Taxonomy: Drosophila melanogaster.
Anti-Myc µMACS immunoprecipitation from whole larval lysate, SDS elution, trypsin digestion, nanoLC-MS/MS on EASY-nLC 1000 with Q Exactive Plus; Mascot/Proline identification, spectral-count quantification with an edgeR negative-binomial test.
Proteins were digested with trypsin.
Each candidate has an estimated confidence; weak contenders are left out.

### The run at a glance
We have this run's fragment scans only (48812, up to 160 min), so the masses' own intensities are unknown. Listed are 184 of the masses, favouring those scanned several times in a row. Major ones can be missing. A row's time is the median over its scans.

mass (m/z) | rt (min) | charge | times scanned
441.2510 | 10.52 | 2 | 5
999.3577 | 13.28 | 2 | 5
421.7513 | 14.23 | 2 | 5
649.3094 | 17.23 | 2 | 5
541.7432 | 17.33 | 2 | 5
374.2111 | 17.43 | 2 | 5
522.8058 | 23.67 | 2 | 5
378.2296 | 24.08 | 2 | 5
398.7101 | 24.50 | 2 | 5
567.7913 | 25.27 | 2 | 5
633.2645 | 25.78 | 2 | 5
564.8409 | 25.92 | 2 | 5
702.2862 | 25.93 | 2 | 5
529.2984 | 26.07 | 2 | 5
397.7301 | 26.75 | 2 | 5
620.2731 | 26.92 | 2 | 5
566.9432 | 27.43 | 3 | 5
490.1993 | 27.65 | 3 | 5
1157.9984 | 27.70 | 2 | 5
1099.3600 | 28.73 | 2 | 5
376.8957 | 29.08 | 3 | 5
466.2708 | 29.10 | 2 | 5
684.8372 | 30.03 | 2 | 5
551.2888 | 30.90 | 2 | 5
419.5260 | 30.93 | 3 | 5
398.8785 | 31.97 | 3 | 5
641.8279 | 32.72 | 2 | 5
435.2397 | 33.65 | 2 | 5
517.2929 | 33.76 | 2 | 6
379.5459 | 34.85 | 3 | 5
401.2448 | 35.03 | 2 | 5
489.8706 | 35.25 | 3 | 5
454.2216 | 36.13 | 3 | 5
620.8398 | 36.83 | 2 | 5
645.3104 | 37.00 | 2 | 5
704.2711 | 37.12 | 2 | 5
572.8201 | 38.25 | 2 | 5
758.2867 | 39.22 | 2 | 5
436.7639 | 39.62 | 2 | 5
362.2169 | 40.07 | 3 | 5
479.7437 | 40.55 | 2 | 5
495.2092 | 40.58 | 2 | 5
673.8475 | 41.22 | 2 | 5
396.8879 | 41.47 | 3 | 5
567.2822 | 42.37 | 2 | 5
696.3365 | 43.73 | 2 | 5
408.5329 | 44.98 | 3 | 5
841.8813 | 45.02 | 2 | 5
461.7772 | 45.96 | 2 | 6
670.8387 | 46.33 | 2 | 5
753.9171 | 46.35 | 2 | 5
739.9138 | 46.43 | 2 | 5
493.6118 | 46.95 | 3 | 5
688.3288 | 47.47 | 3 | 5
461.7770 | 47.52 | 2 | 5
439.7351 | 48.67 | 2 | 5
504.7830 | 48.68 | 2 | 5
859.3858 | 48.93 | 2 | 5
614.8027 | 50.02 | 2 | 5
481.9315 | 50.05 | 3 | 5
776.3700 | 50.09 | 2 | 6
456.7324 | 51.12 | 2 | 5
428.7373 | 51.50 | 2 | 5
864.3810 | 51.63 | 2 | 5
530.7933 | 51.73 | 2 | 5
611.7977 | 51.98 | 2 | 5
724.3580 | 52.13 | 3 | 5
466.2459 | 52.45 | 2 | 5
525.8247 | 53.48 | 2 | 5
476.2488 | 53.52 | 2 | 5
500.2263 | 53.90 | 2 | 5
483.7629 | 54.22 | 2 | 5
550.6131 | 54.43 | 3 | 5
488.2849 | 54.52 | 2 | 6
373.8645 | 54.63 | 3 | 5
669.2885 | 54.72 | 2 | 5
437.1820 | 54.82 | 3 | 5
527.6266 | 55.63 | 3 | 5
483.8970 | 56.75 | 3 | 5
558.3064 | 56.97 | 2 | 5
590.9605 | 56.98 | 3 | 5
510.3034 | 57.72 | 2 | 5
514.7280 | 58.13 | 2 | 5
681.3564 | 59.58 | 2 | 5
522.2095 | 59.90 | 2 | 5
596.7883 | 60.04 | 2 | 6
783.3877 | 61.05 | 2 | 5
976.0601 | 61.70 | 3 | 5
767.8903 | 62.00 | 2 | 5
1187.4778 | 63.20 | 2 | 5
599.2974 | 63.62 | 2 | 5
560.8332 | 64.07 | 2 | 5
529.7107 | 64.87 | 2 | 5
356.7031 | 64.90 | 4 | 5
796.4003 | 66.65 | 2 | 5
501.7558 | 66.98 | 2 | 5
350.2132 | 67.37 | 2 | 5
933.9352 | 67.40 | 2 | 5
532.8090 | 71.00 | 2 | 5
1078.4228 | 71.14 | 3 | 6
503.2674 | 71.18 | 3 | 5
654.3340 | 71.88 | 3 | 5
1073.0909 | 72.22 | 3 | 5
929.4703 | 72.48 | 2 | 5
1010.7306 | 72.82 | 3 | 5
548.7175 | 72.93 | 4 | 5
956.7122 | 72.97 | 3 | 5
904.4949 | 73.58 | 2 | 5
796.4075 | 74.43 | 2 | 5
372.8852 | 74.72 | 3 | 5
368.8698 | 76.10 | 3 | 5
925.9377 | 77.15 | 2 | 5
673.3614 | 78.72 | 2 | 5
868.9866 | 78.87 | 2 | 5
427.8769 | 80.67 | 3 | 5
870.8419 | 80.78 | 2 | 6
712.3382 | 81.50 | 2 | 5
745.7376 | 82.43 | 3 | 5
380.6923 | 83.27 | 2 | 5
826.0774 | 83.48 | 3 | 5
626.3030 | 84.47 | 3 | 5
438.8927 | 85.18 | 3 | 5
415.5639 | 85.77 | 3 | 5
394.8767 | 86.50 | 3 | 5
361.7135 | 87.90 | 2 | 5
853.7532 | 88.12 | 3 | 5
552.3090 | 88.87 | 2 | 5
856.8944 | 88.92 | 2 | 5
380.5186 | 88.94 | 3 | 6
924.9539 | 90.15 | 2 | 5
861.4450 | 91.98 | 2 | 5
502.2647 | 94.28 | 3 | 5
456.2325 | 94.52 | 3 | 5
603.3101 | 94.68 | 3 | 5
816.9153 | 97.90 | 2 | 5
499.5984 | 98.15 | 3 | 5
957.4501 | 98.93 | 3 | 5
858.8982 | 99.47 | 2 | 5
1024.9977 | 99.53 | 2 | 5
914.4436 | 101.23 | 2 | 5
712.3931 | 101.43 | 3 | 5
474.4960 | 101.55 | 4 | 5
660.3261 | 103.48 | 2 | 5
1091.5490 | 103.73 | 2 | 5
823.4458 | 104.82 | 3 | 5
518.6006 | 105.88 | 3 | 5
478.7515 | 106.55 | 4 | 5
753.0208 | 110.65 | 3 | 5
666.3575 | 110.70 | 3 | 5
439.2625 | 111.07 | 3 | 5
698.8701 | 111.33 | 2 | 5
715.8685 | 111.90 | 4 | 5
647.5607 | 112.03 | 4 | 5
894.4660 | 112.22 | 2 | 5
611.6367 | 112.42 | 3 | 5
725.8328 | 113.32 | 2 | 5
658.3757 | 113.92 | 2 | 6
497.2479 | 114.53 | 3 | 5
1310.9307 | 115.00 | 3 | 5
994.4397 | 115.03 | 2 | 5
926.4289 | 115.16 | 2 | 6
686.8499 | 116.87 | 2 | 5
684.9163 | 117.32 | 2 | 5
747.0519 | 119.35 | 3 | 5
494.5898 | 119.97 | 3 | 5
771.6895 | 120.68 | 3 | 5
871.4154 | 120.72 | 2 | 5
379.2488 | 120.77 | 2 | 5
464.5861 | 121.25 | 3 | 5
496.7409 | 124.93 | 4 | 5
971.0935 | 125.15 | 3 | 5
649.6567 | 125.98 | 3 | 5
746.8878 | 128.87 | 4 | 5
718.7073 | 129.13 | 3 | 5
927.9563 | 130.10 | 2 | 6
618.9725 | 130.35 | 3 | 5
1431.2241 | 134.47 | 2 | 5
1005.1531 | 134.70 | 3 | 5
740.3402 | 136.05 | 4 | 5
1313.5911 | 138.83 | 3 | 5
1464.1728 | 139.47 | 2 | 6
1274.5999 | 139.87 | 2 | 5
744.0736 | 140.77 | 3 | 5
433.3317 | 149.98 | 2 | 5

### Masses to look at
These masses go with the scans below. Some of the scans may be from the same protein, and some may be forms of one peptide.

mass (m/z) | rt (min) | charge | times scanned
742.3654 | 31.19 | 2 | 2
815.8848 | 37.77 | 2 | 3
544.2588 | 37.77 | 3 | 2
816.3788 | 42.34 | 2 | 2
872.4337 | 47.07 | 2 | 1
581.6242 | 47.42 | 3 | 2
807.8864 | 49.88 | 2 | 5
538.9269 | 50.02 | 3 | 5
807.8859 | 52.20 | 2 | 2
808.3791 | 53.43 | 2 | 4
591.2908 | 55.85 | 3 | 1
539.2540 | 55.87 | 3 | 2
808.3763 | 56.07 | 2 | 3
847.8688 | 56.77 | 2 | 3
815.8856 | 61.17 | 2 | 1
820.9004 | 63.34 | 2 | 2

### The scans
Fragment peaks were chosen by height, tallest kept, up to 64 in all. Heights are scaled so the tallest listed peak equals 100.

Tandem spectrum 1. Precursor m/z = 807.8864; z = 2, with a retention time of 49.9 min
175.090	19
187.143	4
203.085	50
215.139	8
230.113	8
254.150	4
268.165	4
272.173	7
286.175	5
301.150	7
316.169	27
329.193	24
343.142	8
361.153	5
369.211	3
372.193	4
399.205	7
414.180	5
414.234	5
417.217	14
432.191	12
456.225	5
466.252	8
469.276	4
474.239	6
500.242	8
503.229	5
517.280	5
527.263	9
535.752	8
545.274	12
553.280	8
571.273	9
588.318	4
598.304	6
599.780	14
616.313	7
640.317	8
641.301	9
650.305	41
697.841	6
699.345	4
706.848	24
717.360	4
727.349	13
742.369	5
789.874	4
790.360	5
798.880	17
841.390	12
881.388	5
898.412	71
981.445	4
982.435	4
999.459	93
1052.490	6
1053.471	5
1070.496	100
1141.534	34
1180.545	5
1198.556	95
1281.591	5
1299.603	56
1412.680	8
Fragment annotation: a_2 175.090 | int. LT-CO 187.143 | b_2 203.085 | int. LT 215.139 | int. TGA 230.113 | int. ALT-H2O 268.165 | y_2 272.173 | int. ALT 286.175 | int. TGAA 301.150 | b_3 316.169 | y_3 329.193 | b_4-H2O 399.205 | b_4 417.217 | b_5-H2O 456.225 | y_4 466.252 | b_5 474.239 | a_6 517.280 | b_6-H2O 527.263 | y_11^2+ 535.752 | b_6 545.274 | y_5 553.280 | y_12^2+ 571.273 | a_7 588.318 | b_7-H2O 598.304 | y_13^2+ 599.780 | b_7 616.313 | y_6 640.317 | y_14-H2O^2+ 641.301 | y_14^2+ 650.305 | y_15-H2O^2+ 697.841 | b_8-H2O 699.345 | y_15^2+ 706.848 | b_8 717.360 | y_7 727.349 | y_16^2+ 742.369 | p-H2O^2+ 798.880 | y_8 841.390 | y_9-NH3 881.388 | y_9 898.412 | y_10-H2O 981.445 | y_10-NH3 982.435 | y_10 999.459 | y_11-H2O 1052.490 | y_11-NH3 1053.471 | y_11 1070.496 | y_12 1141.534 | y_13-H2O 1180.545 | y_13 1198.556 | y_14-H2O 1281.591 | y_14 1299.603 | y_15 1412.680
Best candidate: MALTGAATGNSSSHGPR (very high)
Protein: Protein smoothened (smo, P91682)

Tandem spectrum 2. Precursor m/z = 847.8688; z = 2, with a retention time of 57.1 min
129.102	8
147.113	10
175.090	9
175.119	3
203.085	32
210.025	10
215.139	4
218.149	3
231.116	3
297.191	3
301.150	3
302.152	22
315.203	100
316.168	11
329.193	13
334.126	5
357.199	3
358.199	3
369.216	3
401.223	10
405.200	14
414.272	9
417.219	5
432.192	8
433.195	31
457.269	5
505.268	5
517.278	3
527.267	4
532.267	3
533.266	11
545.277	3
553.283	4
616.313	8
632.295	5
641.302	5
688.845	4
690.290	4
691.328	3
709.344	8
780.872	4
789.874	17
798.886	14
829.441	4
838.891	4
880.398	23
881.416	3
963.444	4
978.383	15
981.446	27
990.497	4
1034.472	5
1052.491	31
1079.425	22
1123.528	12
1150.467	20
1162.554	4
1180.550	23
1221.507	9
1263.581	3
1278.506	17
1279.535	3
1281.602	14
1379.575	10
Relative to scan 1, the neutral mass is about 79.96 Da heavier. Recurring here: that scan's b_2, b_3, b_4, b_6, b_7, y_3 and y_5. Shifted by that mass: that scan's y_9 to 978.383, y_10 to 1079.425, y_11 to 1150.467, y_12 to 1221.507, y_13 to 1278.506.
Fragment annotation: a_2 175.090 | y_1 175.119 | b_2 203.085 | int. LT 215.139 | int. TGAA 301.150 | b_3 316.168 | y_3 329.193 | b_4 417.219 | a_6 517.278 | b_6-H2O 527.267 | b_6 545.277 | y_5 553.283 | b_7 616.313 | y_14-H3PO4^2+ 641.302 | y_14^2+ 690.290 | y_7-H3PO4 709.344 | p-H3PO4^2+ 798.886 | y_9-H3PO4 880.398 | y_9 978.383 | y_10-H3PO4 981.446 | y_11-H3PO4 1052.491 | y_10 1079.425 | y_12-H3PO4 1123.528 | y_11 1150.467 | y_13-H3PO4 1180.550 | y_12 1221.507 | y_13 1278.506 | y_14-H3PO4 1281.602 | y_14 1379.575
Best candidate: MALTGAATGNSS[Phospho]SHGPR (low); alternatively MALTGAATGNS[Phospho]SSHGPR (very low)
Localization is not certain.
Protein: Protein smoothened (smo, P91682)

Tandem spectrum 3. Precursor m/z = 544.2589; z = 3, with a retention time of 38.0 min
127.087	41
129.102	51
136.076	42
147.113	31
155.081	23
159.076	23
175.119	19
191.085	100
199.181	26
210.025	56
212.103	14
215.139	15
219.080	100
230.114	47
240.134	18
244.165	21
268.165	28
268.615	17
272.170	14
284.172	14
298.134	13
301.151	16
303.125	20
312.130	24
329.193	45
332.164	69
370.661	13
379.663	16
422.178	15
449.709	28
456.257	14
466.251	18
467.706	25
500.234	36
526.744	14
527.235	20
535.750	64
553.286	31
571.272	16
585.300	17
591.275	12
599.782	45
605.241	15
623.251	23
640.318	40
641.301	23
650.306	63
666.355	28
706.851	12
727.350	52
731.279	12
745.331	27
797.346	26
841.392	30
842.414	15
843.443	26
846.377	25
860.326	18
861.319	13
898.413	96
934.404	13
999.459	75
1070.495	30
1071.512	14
Against scan 1, this peptide measures about 16.00 Da heavier. The peaks in common include scan 1's y_9, y_10, y_11, y_11^2+, y_12^2+, y_13^2+, y_14^2+ and y_15^2+. Moved by the same mass: scan 1's b_2 to 219.080, b_3 to 332.164.
Fragment annotation: b_2-CH4SO 155.081 | int. TG 159.076 | y_1 175.119 | a_2 191.085 | int. TGA-H2O 212.103 | int. LT 215.139 | b_2 219.080 | int. TGA 230.114 | b_3-CH4SO 268.165 | y_2 272.170 | int. TGAA 301.151 | int. SSH 312.130 | y_3 329.193 | b_3 332.164 | y_9^2+ 449.709 | y_4 466.251 | y_10^2+ 500.234 | y_11-H2O^2+ 526.744 | y_11-NH3^2+ 527.235 | y_11^2+ 535.750 | y_5 553.286 | y_12^2+ 571.272 | y_13-NH3^2+ 591.275 | y_13^2+ 599.782 | y_6 640.318 | y_14-H2O^2+ 641.301 | y_14^2+ 650.306 | y_15^2+ 706.851 | y_7 727.350 | y_8 841.392 | y_9 898.413 | y_10 999.459 | y_11 1070.495
Best candidate: M[Oxidation]ALTGAATGNSSSHGPR (very high)
Protein: Protein smoothened (smo, P91682)

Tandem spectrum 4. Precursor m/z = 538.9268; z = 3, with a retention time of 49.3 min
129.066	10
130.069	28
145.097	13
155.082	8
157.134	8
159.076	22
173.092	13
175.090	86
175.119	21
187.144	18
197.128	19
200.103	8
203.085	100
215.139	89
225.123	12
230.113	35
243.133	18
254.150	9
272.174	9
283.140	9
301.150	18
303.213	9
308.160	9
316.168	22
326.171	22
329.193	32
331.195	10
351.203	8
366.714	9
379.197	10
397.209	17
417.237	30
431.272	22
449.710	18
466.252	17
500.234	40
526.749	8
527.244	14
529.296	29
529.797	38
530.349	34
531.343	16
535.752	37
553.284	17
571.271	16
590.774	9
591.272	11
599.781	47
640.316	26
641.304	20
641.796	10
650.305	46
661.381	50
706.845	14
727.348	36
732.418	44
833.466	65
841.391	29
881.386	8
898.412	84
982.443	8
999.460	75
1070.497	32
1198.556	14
Same neutral mass as scan 1, at another charge. The peaks in common include that scan's y_10, y_11, y_11^2+, y_12^2+, y_13, y_13^2+, y_14^2+ and y_15^2+.
Fragment annotation: int. GA 129.066 | int. AT-CO 145.097 | int. GP 155.082 | int. TG 159.076 | int. AT 173.092 | a_2 175.090 | y_1 175.119 | int. LT-CO 187.144 | int. LT-H2O 197.128 | int. GAA 200.103 | b_2 203.085 | int. LT 215.139 | int. TGA 230.113 | y_2 272.174 | int. TGAA 301.150 | b_3 316.168 | y_3 329.193 | y_9^2+ 449.710 | y_4 466.252 | y_10^2+ 500.234 | y_11-H2O^2+ 526.749 | y_11-NH3^2+ 527.244 | y_11^2+ 535.752 | y_5 553.284 | y_12^2+ 571.271 | y_13-H2O^2+ 590.774 | y_13-NH3^2+ 591.272 | y_13^2+ 599.781 | y_6 640.316 | y_14-H2O^2+ 641.304 | y_14-NH3^2+ 641.796 | y_14^2+ 650.305 | y_15^2+ 706.845 | y_7 727.348 | y_8 841.391 | y_9-NH3 881.386 | y_9 898.412 | y_10 999.460 | y_11 1070.497 | y_13 1198.556
Best candidate: MALTGAATGNSSSHGPR (very high)
Protein: Protein smoothened (smo, P91682)
Likely co-fragmented peptide: ELTAMVQKR [z=2] - b_2 243.133 | y_2 303.213 | y_3 431.272 | y_5 661.381 | y_6 732.418 | y_7 833.466

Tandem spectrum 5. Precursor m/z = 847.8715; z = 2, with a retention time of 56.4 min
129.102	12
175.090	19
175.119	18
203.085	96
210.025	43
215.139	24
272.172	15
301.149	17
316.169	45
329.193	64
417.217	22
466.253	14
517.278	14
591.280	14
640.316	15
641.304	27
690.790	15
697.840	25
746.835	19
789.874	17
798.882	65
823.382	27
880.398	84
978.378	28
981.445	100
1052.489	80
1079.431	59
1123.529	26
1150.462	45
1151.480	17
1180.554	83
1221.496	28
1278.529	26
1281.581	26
Against scan 4, this peptide measures about 79.97 Da heavier. Shared peaks include that scan's b_2, b_3, y_1, y_2, y_3, y_4 and y_6. Shifted by that mass, divided by the ion's charge: scan 4's y_9 to 978.378, y_10 to 1079.431, y_11 to 1150.462, y_13 to 1278.529, y_15^2+ to 746.835.
Fragment annotation: a_2 175.090 | y_1 175.119 | b_2 203.085 | int. LT 215.139 | y_2 272.172 | int. TGAA 301.149 | b_3 316.169 | y_3 329.193 | b_4 417.217 | y_4 466.253 | y_6 640.316 | y_14-H3PO4^2+ 641.304 | y_15-H3PO4^2+ 697.840 | y_15^2+ 746.835 | p-H3PO4^2+ 798.882 | y_8-H3PO4 823.382 | y_9-H3PO4 880.398 | y_9 978.378 | y_10-H3PO4 981.445 | y_11-H3PO4 1052.489 | y_10 1079.431 | y_12-H3PO4 1123.529 | y_11 1150.462 | y_13-H3PO4 1180.554 | y_12 1221.496 | y_13 1278.529 | y_14-H3PO4 1281.581
Best candidate: MALTGAATGNS[Phospho]SSHGPR (high)
Protein: Protein smoothened (smo, P91682)

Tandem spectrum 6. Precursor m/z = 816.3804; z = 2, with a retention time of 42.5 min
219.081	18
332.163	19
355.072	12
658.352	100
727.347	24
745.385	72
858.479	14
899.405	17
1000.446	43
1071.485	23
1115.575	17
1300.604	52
Relative to scan 3, this peptide measures about 0.99 Da heavier. The peaks in common include scan 3's b_2, b_3 and y_7. Shifted by that mass: scan 3's y_9 to 899.405, y_10 to 1000.446, y_11 to 1071.485.
Fragment annotation: b_2 219.081 | b_3 332.163 | y_7 727.347 | y_9 899.405 | y_10 1000.446 | y_11 1071.485 | y_14 1300.604
Best candidate: M[Oxidation]ALTGAATGN[Deamidated]SSSHGPR (high)
Protein: Protein smoothened (smo, P91682)

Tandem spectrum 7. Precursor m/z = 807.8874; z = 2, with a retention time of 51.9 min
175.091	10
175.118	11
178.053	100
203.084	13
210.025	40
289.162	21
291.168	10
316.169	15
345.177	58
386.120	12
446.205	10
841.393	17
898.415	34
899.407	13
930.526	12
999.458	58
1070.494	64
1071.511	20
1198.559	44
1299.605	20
The same neutral mass as scan 4, in a different charge state, but 3 min later. Shared peaks include scan 4's b_2, b_3, y_1, y_8, y_9, y_10, y_11 and y_13.
Fragment annotation: a_2 175.091 | y_1 175.118 | b_2 203.084 | b_3 316.169 | y_8 841.393 | y_9 898.415 | y_10 999.458 | y_11 1070.494 | y_13 1198.559 | y_14 1299.605
Best candidate: MALTGAATGNSSSHGPR (very high)
Protein: Protein smoothened (smo, P91682)

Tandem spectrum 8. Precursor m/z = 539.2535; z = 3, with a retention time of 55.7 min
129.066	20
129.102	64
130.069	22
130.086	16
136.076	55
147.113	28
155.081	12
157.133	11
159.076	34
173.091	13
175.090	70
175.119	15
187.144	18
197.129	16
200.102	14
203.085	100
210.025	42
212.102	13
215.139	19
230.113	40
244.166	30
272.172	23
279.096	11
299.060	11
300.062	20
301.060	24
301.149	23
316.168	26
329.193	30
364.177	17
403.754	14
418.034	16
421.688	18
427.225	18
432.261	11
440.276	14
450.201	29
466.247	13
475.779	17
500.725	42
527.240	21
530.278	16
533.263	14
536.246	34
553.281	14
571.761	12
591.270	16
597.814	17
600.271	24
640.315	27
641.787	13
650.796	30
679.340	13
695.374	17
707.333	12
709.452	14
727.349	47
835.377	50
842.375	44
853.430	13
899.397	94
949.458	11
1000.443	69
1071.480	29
Against scan 7, the neutral mass is about 0.98 Da heavier. Recurring here: that scan's b_2, b_3 and y_1. Moved by the same mass: scan 7's y_8 to 842.375, y_9 to 899.397, y_10 to 1000.443, y_11 to 1071.480.
Fragment annotation: int. GA 129.066 | int. GP 155.081 | int. TG 159.076 | int. AT 173.091 | a_2 175.090 | y_1 175.119 | int. LT-CO 187.144 | int. LT-H2O 197.129 | int. GAA 200.102 | b_2 203.085 | int. TGA-H2O 212.102 | int. LT 215.139 | int. TGA 230.113 | y_2 272.172 | int. TGAA 301.149 | b_3 316.168 | y_3 329.193 | y_7^2+ 364.177 | y_8^2+ 421.688 | y_9^2+ 450.201 | y_4 466.247 | y_10^2+ 500.725 | y_11-H2O^2+ 527.240 | y_11^2+ 536.246 | y_5 553.281 | y_12^2+ 571.761 | y_13-H2O^2+ 591.270 | y_13^2+ 600.271 | y_6 640.315 | y_14-H2O^2+ 641.787 | y_14^2+ 650.796 | y_15^2+ 707.333 | y_7 727.349 | y_8 842.375 | y_9 899.397 | y_10 1000.443 | y_11 1071.480
Best candidate: MALTGAATGN[Deamidated]SSSHGPR (very high)
Protein: Protein smoothened (smo, P91682)

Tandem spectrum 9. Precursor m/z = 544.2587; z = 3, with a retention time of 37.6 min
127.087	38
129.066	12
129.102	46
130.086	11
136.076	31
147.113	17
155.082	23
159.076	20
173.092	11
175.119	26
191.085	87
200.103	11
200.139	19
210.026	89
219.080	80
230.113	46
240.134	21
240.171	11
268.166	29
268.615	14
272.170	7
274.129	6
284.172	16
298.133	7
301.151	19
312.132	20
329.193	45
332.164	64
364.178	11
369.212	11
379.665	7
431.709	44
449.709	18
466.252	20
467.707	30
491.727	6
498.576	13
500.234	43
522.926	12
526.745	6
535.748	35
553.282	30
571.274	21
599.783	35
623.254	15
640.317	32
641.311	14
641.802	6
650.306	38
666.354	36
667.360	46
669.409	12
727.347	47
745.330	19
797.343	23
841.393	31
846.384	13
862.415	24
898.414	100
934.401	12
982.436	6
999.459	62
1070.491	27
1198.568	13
The same precursor as scan 3 and at about the same time. Recurring here: scan 3's y_9^2+, y_10, y_10^2+, y_11, y_11^2+, y_12^2+, y_13^2+ and y_14^2+.
Fragment annotation: int. GA 129.066 | b_2-CH4SO 155.082 | int. TG 159.076 | int. AT 173.092 | y_1 175.119 | a_2 191.085 | int. GAA 200.103 | b_2 219.080 | int. TGA 230.113 | b_3-CH4SO 268.166 | y_2 272.170 | int. TGAA 301.151 | int. SSH 312.132 | y_3 329.193 | b_3 332.164 | y_7^2+ 364.178 | b_4-CH4SO 369.212 | y_9^2+ 449.709 | y_4 466.252 | y_10^2+ 500.234 | p-CH4SO^3+ 522.926 | y_11-H2O^2+ 526.745 | y_11^2+ 535.748 | y_5 553.282 | y_12^2+ 571.274 | y_13^2+ 599.783 | y_6 640.317 | y_14^2+ 650.306 | y_7 727.347 | y_8 841.393 | y_9 898.414 | y_10-NH3 982.436 | y_10 999.459 | y_11 1070.491
Best candidate: M[Oxidation]ALTGAATGNSSSHGPR (very high)
Protein: Protein smoothened (smo, P91682)

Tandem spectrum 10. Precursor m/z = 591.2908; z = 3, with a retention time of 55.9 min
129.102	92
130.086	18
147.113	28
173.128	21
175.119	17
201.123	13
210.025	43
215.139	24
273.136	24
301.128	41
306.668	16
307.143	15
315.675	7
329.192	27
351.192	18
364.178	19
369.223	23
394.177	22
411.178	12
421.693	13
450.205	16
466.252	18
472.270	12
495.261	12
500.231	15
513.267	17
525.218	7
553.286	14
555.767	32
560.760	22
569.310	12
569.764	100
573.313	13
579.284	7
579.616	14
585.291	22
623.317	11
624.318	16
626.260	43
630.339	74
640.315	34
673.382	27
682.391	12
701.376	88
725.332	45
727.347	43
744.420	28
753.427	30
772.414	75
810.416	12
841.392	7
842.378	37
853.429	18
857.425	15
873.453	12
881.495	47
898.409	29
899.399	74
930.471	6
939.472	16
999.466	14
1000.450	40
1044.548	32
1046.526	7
Against scan 8, the neutral mass is about 156.11 Da heavier. Recurring here: that scan's y_6, y_7, y_7^2+, y_8, y_8^2+, y_9, y_9^2+ and y_10. Shifted by that mass: that scan's b_3 to 472.270 (b_4 here).
Fragment annotation: y_1 175.119 | int. LT 215.139 | b_6-H2O^2+ 306.668 | b_6^2+ 315.675 | y_3 329.192 | b_7^2+ 351.192 | y_7^2+ 364.178 | y_8^2+ 421.693 | y_9^2+ 450.205 | y_4 466.252 | b_4 472.270 | y_5 553.286 | b_5 573.313 | p-H2O^3+ 585.291 | b_6 630.339 | y_6 640.315 | a_7 673.382 | b_7 701.376 | y_7 727.347 | a_8 744.420 | b_8 772.414 | y_8 842.378 | b_9 873.453 | y_9 899.399 | b_10 930.471 | y_10 1000.450
Best candidate: RMALTGAATGN[Deamidated]SSSHGPR (high)
Protein: Protein smoothened (smo, P91682)

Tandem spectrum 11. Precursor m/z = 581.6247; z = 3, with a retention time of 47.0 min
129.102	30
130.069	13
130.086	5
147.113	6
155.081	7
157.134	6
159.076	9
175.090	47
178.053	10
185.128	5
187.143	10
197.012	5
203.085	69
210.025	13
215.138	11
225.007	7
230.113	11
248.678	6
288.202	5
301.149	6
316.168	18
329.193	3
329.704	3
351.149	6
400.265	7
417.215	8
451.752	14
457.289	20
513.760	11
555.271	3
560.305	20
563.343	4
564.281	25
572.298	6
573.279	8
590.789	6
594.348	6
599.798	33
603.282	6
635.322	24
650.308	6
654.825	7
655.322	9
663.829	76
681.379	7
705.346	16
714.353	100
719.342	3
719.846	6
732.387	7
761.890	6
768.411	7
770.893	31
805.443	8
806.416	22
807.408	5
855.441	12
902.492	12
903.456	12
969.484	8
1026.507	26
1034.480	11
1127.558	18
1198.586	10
Compared with scan 7, this peptide measures about 128.09 Da heavier. The peaks in common include scan 7's b_2 and b_3. Shifted by that mass: scan 7's y_8 to 969.484 (y_9 here), y_9 to 1026.507 (y_10 here), y_10 to 1127.558 (y_11 here), y_11 to 1198.586 (y_12 here).
Fragment annotation: y_1-H2O 129.102 | y_1-NH3 130.086 | y_1 147.113 | int. GP 155.081 | int. AL-CO 157.134 | int. TG 159.076 | a_2 175.090 | int. AL 185.128 | int. LT-CO 187.143 | b_2 203.085 | int. LT 215.138 | int. TGA 230.113 | int. TGAA 301.149 | b_3 316.168 | y_3 400.265 | b_4 417.215 | y_4 457.289 | y_10^2+ 513.760 | y_11-H2O^2+ 555.271 | y_11^2+ 564.281 | y_12-H2O^2+ 590.789 | y_5 594.348 | y_12^2+ 599.798 | y_13^2+ 635.322 | y_14-H2O^2+ 654.825 | y_14-NH3^2+ 655.322 | y_14^2+ 663.829 | y_6 681.379 | y_15-H2O^2+ 705.346 | y_15^2+ 714.353 | y_16-H2O^2+ 761.890 | y_7 768.411 | y_16^2+ 770.893 | y_17^2+ 806.416 | y_8 855.441 | y_9 969.484 | y_10 1026.507 | y_11 1127.558 | y_12 1198.586
Best candidate: MALTGAATGNSSSHGPRK (very high)
Protein: Protein smoothened (smo, P91682)

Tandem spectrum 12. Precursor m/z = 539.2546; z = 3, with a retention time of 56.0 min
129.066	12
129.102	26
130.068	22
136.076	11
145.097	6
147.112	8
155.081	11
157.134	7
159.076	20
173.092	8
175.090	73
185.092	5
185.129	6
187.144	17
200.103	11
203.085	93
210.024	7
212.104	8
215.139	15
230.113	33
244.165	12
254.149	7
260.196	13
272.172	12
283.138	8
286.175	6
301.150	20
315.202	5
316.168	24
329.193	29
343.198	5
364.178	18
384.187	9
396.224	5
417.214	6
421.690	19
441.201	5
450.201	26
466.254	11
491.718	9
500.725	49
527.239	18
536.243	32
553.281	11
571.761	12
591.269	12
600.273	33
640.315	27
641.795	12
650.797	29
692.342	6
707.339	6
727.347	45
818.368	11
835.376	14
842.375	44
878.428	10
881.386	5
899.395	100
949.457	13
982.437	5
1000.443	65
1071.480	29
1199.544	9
The same precursor as scan 8 and at about the same time. The peaks in common include that scan's y_10, y_10^2+, y_11, y_11^2+, y_12^2+, y_13^2+, y_14^2+ and y_15^2+.
Fragment annotation: int. GA 129.066 | int. AT-CO 145.097 | int. GP 155.081 | int. AL-CO 157.134 | int. TG 159.076 | int. AT 173.092 | a_2 175.090 | int. AL 185.129 | int. LT-CO 187.144 | int. GAA 200.103 | b_2 203.085 | int. TGA-H2O 212.104 | int. LT 215.139 | int. TGA 230.113 | y_2 272.172 | int. ALT 286.175 | int. TGAA 301.150 | b_3 316.168 | y_3 329.193 | int. ALTG 343.198 | y_7^2+ 364.178 | b_4 417.214 | y_8^2+ 421.690 | y_9^2+ 450.201 | y_4 466.254 | y_10-H2O^2+ 491.718 | y_10^2+ 500.725 | y_11-H2O^2+ 527.239 | y_11^2+ 536.243 | y_5 553.281 | y_12^2+ 571.761 | y_13-H2O^2+ 591.269 | y_13^2+ 600.273 | y_6 640.315 | y_14-H2O^2+ 641.795 | y_14^2+ 650.797 | y_15^2+ 707.339 | y_7 727.347 | y_8 842.375 | y_9-H2O 881.386 | y_9 899.395 | y_10-H2O 982.437 | y_10 1000.443 | y_11 1071.480 | y_13 1199.544
Best candidate: MALTGAATGN[Deamidated]SSSHGPR (very high)
Protein: Protein smoothened (smo, P91682)

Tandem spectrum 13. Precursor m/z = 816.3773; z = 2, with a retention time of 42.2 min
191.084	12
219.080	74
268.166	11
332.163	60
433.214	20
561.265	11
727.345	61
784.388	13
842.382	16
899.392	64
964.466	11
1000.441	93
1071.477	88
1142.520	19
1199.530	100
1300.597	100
Same precursor as scan 6 and at about the same time. The peaks in common include that scan's b_2, b_3, y_7, y_9, y_10, y_11 and y_14.
Fragment annotation: a_2 191.084 | b_2 219.080 | b_3-CH4SO 268.166 | b_3 332.163 | b_4 433.214 | b_6 561.265 | y_7 727.345 | y_8 842.382 | y_9 899.392 | y_10 1000.441 | y_11 1071.477 | y_12 1142.520 | y_13 1199.530 | y_14 1300.597
Best candidate: M[Oxidation]ALTGAATGN[Deamidated]SSSHGPR (very high)
Protein: Protein smoothened (smo, P91682)

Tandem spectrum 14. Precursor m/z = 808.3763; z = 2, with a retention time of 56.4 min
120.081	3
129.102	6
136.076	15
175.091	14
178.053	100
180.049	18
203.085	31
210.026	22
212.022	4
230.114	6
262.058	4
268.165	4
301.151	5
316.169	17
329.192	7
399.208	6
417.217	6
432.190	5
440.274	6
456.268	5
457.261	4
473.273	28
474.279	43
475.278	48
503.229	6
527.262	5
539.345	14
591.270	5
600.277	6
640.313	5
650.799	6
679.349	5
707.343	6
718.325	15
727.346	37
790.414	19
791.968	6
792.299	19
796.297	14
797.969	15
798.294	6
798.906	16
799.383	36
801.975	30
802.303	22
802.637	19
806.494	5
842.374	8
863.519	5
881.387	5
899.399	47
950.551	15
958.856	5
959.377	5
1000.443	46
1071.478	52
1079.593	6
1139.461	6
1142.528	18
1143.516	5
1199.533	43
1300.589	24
Same neutral mass as scan 8, at another charge. Recurring here: scan 8's y_7, y_8, y_9, y_10, y_11, y_13^2+, y_14^2+ and y_15^2+.
Fragment annotation: a_2 175.091 | b_2 203.085 | int. TGA 230.114 | int. TGAA 301.151 | b_3 316.169 | y_3 329.192 | b_4-H2O 399.208 | b_4 417.217 | b_6-H2O 527.262 | y_13-H2O^2+ 591.270 | y_13^2+ 600.277 | y_6 640.313 | y_14^2+ 650.799 | y_15^2+ 707.343 | y_7 727.346 | p-H2O^2+ 799.383 | y_8 842.374 | y_9-H2O 881.387 | y_9 899.399 | y_10 1000.443 | y_11 1071.478 | y_12 1142.528 | y_13 1199.533 | y_14 1300.589
Best candidate: MALTGAATGN[Deamidated]SSSHGPR (very high)
Protein: Protein smoothened (smo, P91682)

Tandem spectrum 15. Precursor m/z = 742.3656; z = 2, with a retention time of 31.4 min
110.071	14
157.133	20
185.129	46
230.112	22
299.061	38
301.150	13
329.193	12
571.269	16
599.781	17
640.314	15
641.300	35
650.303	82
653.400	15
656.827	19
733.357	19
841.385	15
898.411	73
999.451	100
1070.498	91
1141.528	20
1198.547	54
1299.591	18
Against scan 1, this peptide measures about 131.04 Da lighter. Shared peaks include scan 1's y_10, y_11, y_12, y_12^2+, y_13, y_13^2+, y_14 and y_14^2+. Shifted by that mass: scan 1's b_3 to 185.129 (b_2 here).
Fragment annotation: imm(H) 110.071 | a_2 157.133 | b_2 185.129 | int. TGA 230.112 | int. TGAA 301.150 | y_3 329.193 | y_12^2+ 571.269 | y_13^2+ 599.781 | y_6 640.314 | y_14-H2O^2+ 641.300 | y_14^2+ 650.303 | p-H2O^2+ 733.357 | y_8 841.385 | y_9 898.411 | y_10 999.451 | y_11 1070.498 | y_12 1141.528 | y_13 1198.547 | y_14 1299.591
Best candidate: ALTGAATGNSSSHGPR (very high)
Protein: Protein smoothened (smo, P91682)

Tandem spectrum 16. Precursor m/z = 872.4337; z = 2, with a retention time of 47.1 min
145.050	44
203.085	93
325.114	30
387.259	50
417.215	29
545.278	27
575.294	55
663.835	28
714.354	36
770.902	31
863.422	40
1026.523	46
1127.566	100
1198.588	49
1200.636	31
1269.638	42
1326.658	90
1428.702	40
Fragment annotation: b_2 203.085 | b_4 417.215 | b_6 545.278 | y_14^2+ 663.835 | y_15^2+ 714.354 | y_16^2+ 770.902 | p-NH3^2+ 863.422 | y_10 1026.523 | y_11 1127.566 | y_12 1198.588 | y_13 1269.638 | y_14 1326.658
Best candidate: MALTGAATGNSSSHGPRK at M+1 (high)
Protein: Protein smoothened (smo, P91682)

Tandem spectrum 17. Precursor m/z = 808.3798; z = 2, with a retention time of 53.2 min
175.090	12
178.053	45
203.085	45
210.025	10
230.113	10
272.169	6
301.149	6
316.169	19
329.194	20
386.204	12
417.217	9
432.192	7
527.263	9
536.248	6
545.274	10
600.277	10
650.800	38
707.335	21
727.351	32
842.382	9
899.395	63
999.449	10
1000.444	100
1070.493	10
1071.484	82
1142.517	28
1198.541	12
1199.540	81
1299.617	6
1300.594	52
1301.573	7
The same neutral mass as scan 12, in a different charge state, but 3 min earlier. Recurring here: that scan's y_9, y_10, y_11, y_11^2+, y_13, y_13^2+, y_14^2+ and y_15^2+.
Fragment annotation: a_2 175.090 | b_2 203.085 | int. TGA 230.113 | y_2 272.169 | int. TGAA 301.149 | b_3 316.169 | y_3 329.194 | b_4 417.217 | b_6-H2O 527.263 | y_11^2+ 536.248 | b_6 545.274 | y_13^2+ 600.277 | y_14^2+ 650.800 | y_15^2+ 707.335 | y_7 727.351 | y_8 842.382 | y_9 899.395 | y_10 1000.444 | y_11 1071.484 | y_12 1142.517 | y_13 1199.540 | y_14 1300.594
Best candidate: MALTGAATGN[Deamidated]SSSHGPR (very high)
Protein: Protein smoothened (smo, P91682)

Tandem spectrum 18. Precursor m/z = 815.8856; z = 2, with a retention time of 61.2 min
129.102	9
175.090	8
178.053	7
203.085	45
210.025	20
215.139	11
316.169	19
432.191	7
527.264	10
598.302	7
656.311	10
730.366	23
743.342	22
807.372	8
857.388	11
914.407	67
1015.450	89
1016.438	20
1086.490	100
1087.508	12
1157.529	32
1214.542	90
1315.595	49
Fragment annotation: a_2 175.090 | b_2 203.085 | int. LT 215.139 | b_3 316.169 | b_6-H2O 527.264 | b_7-H2O 598.302 | y_6 656.311 | y_7 743.342 | p-NH3^2+ 807.372 | y_8 857.388 | y_9 914.407 | y_10 1015.450 | y_11 1086.490 | y_12 1157.529 | y_13 1214.542 | y_14 1315.595
Best candidate: MALTGAATGNSSSH[Oxidation]GPR (low); alternatively MALTGAATGNSSSHGP[Oxidation]R (very low)
Localization is not certain.
Protein: Protein smoothened (smo, P91682), if the peptide is right

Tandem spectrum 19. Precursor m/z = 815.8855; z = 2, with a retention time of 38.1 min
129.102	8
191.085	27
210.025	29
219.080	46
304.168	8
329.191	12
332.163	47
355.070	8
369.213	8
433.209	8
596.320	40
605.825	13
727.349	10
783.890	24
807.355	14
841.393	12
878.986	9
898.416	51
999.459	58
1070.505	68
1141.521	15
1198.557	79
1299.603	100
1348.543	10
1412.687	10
The same neutral mass as scan 3, in a different charge state and at about the same time. Recurring here: that scan's b_2, b_3, y_3, y_7, y_8, y_9, y_10 and y_11.
Fragment annotation: a_2 191.085 | b_2 219.080 | a_3 304.168 | y_3 329.191 | b_3 332.163 | b_4-CH4SO 369.213 | b_4 433.209 | y_7 727.349 | p-CH4SO^2+ 783.890 | y_8 841.393 | y_9 898.416 | y_10 999.459 | y_11 1070.505 | y_12 1141.521 | y_13 1198.557 | y_14 1299.603 | y_15 1412.687
Best candidate: M[Oxidation]ALTGAATGNSSSHGPR (very high)
Protein: Protein smoothened (smo, P91682)

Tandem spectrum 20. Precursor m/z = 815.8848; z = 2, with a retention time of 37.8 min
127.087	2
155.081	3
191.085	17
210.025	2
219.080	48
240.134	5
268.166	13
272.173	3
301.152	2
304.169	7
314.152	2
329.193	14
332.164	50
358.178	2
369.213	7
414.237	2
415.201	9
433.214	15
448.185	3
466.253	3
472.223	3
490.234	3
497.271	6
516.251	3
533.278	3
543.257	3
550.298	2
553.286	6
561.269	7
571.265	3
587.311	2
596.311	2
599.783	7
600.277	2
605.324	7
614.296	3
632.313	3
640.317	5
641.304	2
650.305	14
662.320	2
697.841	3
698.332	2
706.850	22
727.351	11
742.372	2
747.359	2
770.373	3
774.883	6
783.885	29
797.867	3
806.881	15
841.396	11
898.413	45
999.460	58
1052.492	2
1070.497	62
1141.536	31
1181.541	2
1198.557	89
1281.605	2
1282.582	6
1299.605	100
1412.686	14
Same neutral mass as scan 3, at another charge and at about the same time. Shared peaks include that scan's y_7, y_8, y_9, y_10, y_11, y_13^2+, y_14^2+ and y_15^2+.
Fragment annotation: b_2-CH4SO 155.081 | a_2 191.085 | b_2 219.080 | b_3-CH4SO 268.166 | y_2 272.173 | int. TGAA 301.152 | a_3 304.169 | b_3-H2O 314.152 | y_3 329.193 | b_3 332.164 | b_4-CH4SO 369.213 | b_4-H2O 415.201 | b_4 433.214 | y_4 466.253 | b_5-H2O 472.223 | b_5 490.234 | b_6-CH4SO 497.271 | a_6 533.278 | b_6-H2O 543.257 | y_5 553.286 | b_6 561.269 | y_13^2+ 599.783 | b_7-H2O 614.296 | b_7 632.313 | y_6 640.317 | y_14-H2O^2+ 641.304 | y_14^2+ 650.305 | y_15-H2O^2+ 697.841 | y_15-NH3^2+ 698.332 | y_15^2+ 706.850 | y_7 727.351 | y_16^2+ 742.372 | p-CH4SO^2+ 783.885 | p-H2O^2+ 806.881 | y_8 841.396 | y_9 898.413 | y_10 999.460 | y_11-H2O 1052.492 | y_11 1070.497 | y_12 1141.536 | y_13-NH3 1181.541 | y_13 1198.557 | y_14-H2O 1281.605 | y_14-NH3 1282.582 | y_14 1299.605 | y_15 1412.686
Best candidate: M[Oxidation]ALTGAATGNSSSHGPR (very high)
Protein: Protein smoothened (smo, P91682)

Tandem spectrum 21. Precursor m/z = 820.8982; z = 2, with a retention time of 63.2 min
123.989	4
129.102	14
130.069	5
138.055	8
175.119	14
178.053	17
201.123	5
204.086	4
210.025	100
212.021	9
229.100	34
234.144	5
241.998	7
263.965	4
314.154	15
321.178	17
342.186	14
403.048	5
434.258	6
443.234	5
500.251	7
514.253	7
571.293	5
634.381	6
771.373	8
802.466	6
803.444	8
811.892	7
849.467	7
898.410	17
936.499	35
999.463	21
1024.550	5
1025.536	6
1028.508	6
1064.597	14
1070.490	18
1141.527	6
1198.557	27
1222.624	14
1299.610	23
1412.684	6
Compared with scan 7, the neutral mass is about 26.02 Da heavier. Recurring here: that scan's y_1, y_9, y_10, y_11, y_13 and y_14. Shifted by that mass: that scan's b_2 to 229.100, b_3 to 342.186.
Fragment annotation: a_1 130.069 | y_1 175.119 | b_2 229.100 | b_3 342.186 | b_4 443.234 | b_5 500.251 | b_6 571.293 | p-H2O^2+ 811.892 | y_9 898.410 | y_10 999.463 | y_11 1070.490 | y_12 1141.527 | y_13 1198.557 | y_14 1299.610 | y_15 1412.684
Best candidate: [Delta:H(2)C(2)]-MALTGAATGNSSSHGPR (moderate)
Protein: Protein smoothened (smo, P91682), if the peptide is right

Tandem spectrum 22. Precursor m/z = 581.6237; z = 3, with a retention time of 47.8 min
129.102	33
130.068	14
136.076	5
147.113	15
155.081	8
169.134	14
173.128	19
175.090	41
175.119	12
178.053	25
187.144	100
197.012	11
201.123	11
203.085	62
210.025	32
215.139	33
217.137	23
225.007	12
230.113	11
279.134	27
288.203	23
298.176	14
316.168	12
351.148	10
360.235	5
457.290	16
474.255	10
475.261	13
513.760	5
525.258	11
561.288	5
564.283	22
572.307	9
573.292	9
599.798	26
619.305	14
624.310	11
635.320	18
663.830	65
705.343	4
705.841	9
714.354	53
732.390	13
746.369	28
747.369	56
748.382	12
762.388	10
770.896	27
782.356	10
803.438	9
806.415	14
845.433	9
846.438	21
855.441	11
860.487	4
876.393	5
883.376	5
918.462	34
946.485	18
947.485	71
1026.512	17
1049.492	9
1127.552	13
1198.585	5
The same precursor as scan 11. Shared peaks include scan 11's y_11^2+, y_12, y_12^2+, y_13^2+, y_14^2+, y_15^2+, y_16^2+ and y_17^2+.
Fragment annotation: y_1-H2O 129.102 | y_1 147.113 | a_2 175.090 | b_2 203.085 | int. TGA 230.113 | b_3 316.168 | y_4 457.290 | y_10^2+ 513.760 | y_11^2+ 564.283 | y_12^2+ 599.798 | y_13^2+ 635.320 | y_14^2+ 663.830 | y_15-H2O^2+ 705.343 | y_15-NH3^2+ 705.841 | y_15^2+ 714.354 | y_16-NH3^2+ 762.388 | y_16^2+ 770.896 | y_17^2+ 806.415 | y_8 855.441 | y_10 1026.512 | y_11 1127.552 | y_12 1198.585
Best candidate: MALTGAATGNSSSHGPRK (very high)
Protein: Protein smoothened (smo, P91682)
Likely co-fragmented peptide: TITVGQSPTEK [z=2] - b_2 215.139 | y_4 474.255 | y_5 561.288 | y_7 746.369 | y_8 845.433 | y_9 946.485

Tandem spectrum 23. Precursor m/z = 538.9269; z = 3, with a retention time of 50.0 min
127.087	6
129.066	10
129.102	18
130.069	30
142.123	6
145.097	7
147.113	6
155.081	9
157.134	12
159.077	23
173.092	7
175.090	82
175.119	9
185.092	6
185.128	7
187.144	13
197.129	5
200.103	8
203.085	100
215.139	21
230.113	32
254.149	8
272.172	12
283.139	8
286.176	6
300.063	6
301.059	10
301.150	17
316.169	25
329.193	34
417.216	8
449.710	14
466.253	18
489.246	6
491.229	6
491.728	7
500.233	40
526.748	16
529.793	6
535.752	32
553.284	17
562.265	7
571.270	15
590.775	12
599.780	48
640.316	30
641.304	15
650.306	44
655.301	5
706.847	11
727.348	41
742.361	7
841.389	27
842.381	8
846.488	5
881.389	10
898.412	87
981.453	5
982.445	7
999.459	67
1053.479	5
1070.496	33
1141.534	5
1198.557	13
Same precursor as scan 4. The peaks in common include scan 4's y_10^2+, y_11, y_11^2+, y_12^2+, y_13, y_13^2+, y_14^2+ and y_15^2+.
Fragment annotation: int. GP-CO 127.087 | int. GA 129.066 | int. AT-CO 145.097 | int. GP 155.081 | int. AL-CO 157.134 | int. TG 159.077 | int. AT 173.092 | a_2 175.090 | y_1 175.119 | int. AL 185.128 | int. LT-CO 187.144 | int. LT-H2O 197.129 | int. GAA 200.103 | b_2 203.085 | int. LT 215.139 | int. TGA 230.113 | y_2 272.172 | int. ALT 286.176 | int. TGAA 301.150 | b_3 316.169 | y_3 329.193 | b_4 417.216 | y_9^2+ 449.710 | y_4 466.253 | y_10-H2O^2+ 491.229 | y_10-H2O^2+ isotope 491.728 | y_10^2+ 500.233 | y_11-H2O^2+ 526.748 | y_11^2+ 535.752 | y_5 553.284 | y_12-H2O^2+ 562.265 | y_12^2+ 571.270 | y_13-H2O^2+ 590.775 | y_13^2+ 599.780 | y_6 640.316 | y_14-H2O^2+ 641.304 | y_14^2+ 650.306 | y_15^2+ 706.847 | y_7 727.348 | y_16^2+ 742.361 | y_8 841.389 | y_9-NH3 881.389 | y_9 898.412 | y_10-H2O 981.453 | y_10 999.459 | y_11-NH3 1053.479 | y_11 1070.496 | y_12 1141.534 | y_13 1198.557
Best candidate: MALTGAATGNSSSHGPR (very high)
Protein: Protein smoothened (smo, P91682)

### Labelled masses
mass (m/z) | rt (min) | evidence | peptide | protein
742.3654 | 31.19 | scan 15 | ALTGAATGNSSSHGPR | smo
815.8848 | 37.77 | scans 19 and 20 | M[Oxidation]ALTGAATGNSSSHGPR | smo
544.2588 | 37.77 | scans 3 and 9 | M[Oxidation]ALTGAATGNSSSHGPR | smo
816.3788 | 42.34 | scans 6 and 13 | M[Oxidation]ALTGAATGN[Deamidated]SSSHGPR | smo
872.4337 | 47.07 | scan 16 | MALTGAATGNSSSHGPRK at M+1 | smo
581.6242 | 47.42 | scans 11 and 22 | MALTGAATGNSSSHGPRK | smo
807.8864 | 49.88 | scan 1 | MALTGAATGNSSSHGPR | smo
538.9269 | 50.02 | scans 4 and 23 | MALTGAATGNSSSHGPR | smo
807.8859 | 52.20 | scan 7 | MALTGAATGNSSSHGPR | smo
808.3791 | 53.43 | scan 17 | MALTGAATGN[Deamidated]SSSHGPR | smo
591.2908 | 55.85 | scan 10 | RMALTGAATGN[Deamidated]SSSHGPR | smo
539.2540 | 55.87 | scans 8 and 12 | MALTGAATGN[Deamidated]SSSHGPR | smo
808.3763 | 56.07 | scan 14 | MALTGAATGN[Deamidated]SSSHGPR | smo
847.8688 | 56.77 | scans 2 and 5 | MALTGAATGNS[Phospho]SSHGPR | smo
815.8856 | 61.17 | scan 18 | MALTGAATGNSSSH[Oxidation]GPR (only a guess) | smo, if the peptide is right
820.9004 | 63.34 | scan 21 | [Delta:H(2)C(2)]-MALTGAATGNSSSHGPR (uncertain) | smo, if the peptide is right

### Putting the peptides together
- Scans 1, 2, 3, 4, 5, 6, 7, 8, 9, 10, 11, 12, 13, 14, 15, 16, 17, 19, 20, 22 and 23: 4 peptides of Protein smoothened (smo, P91682). These scans cover residues 647-665 of its 1036 residues. Scans 18 and 21 may belong here too.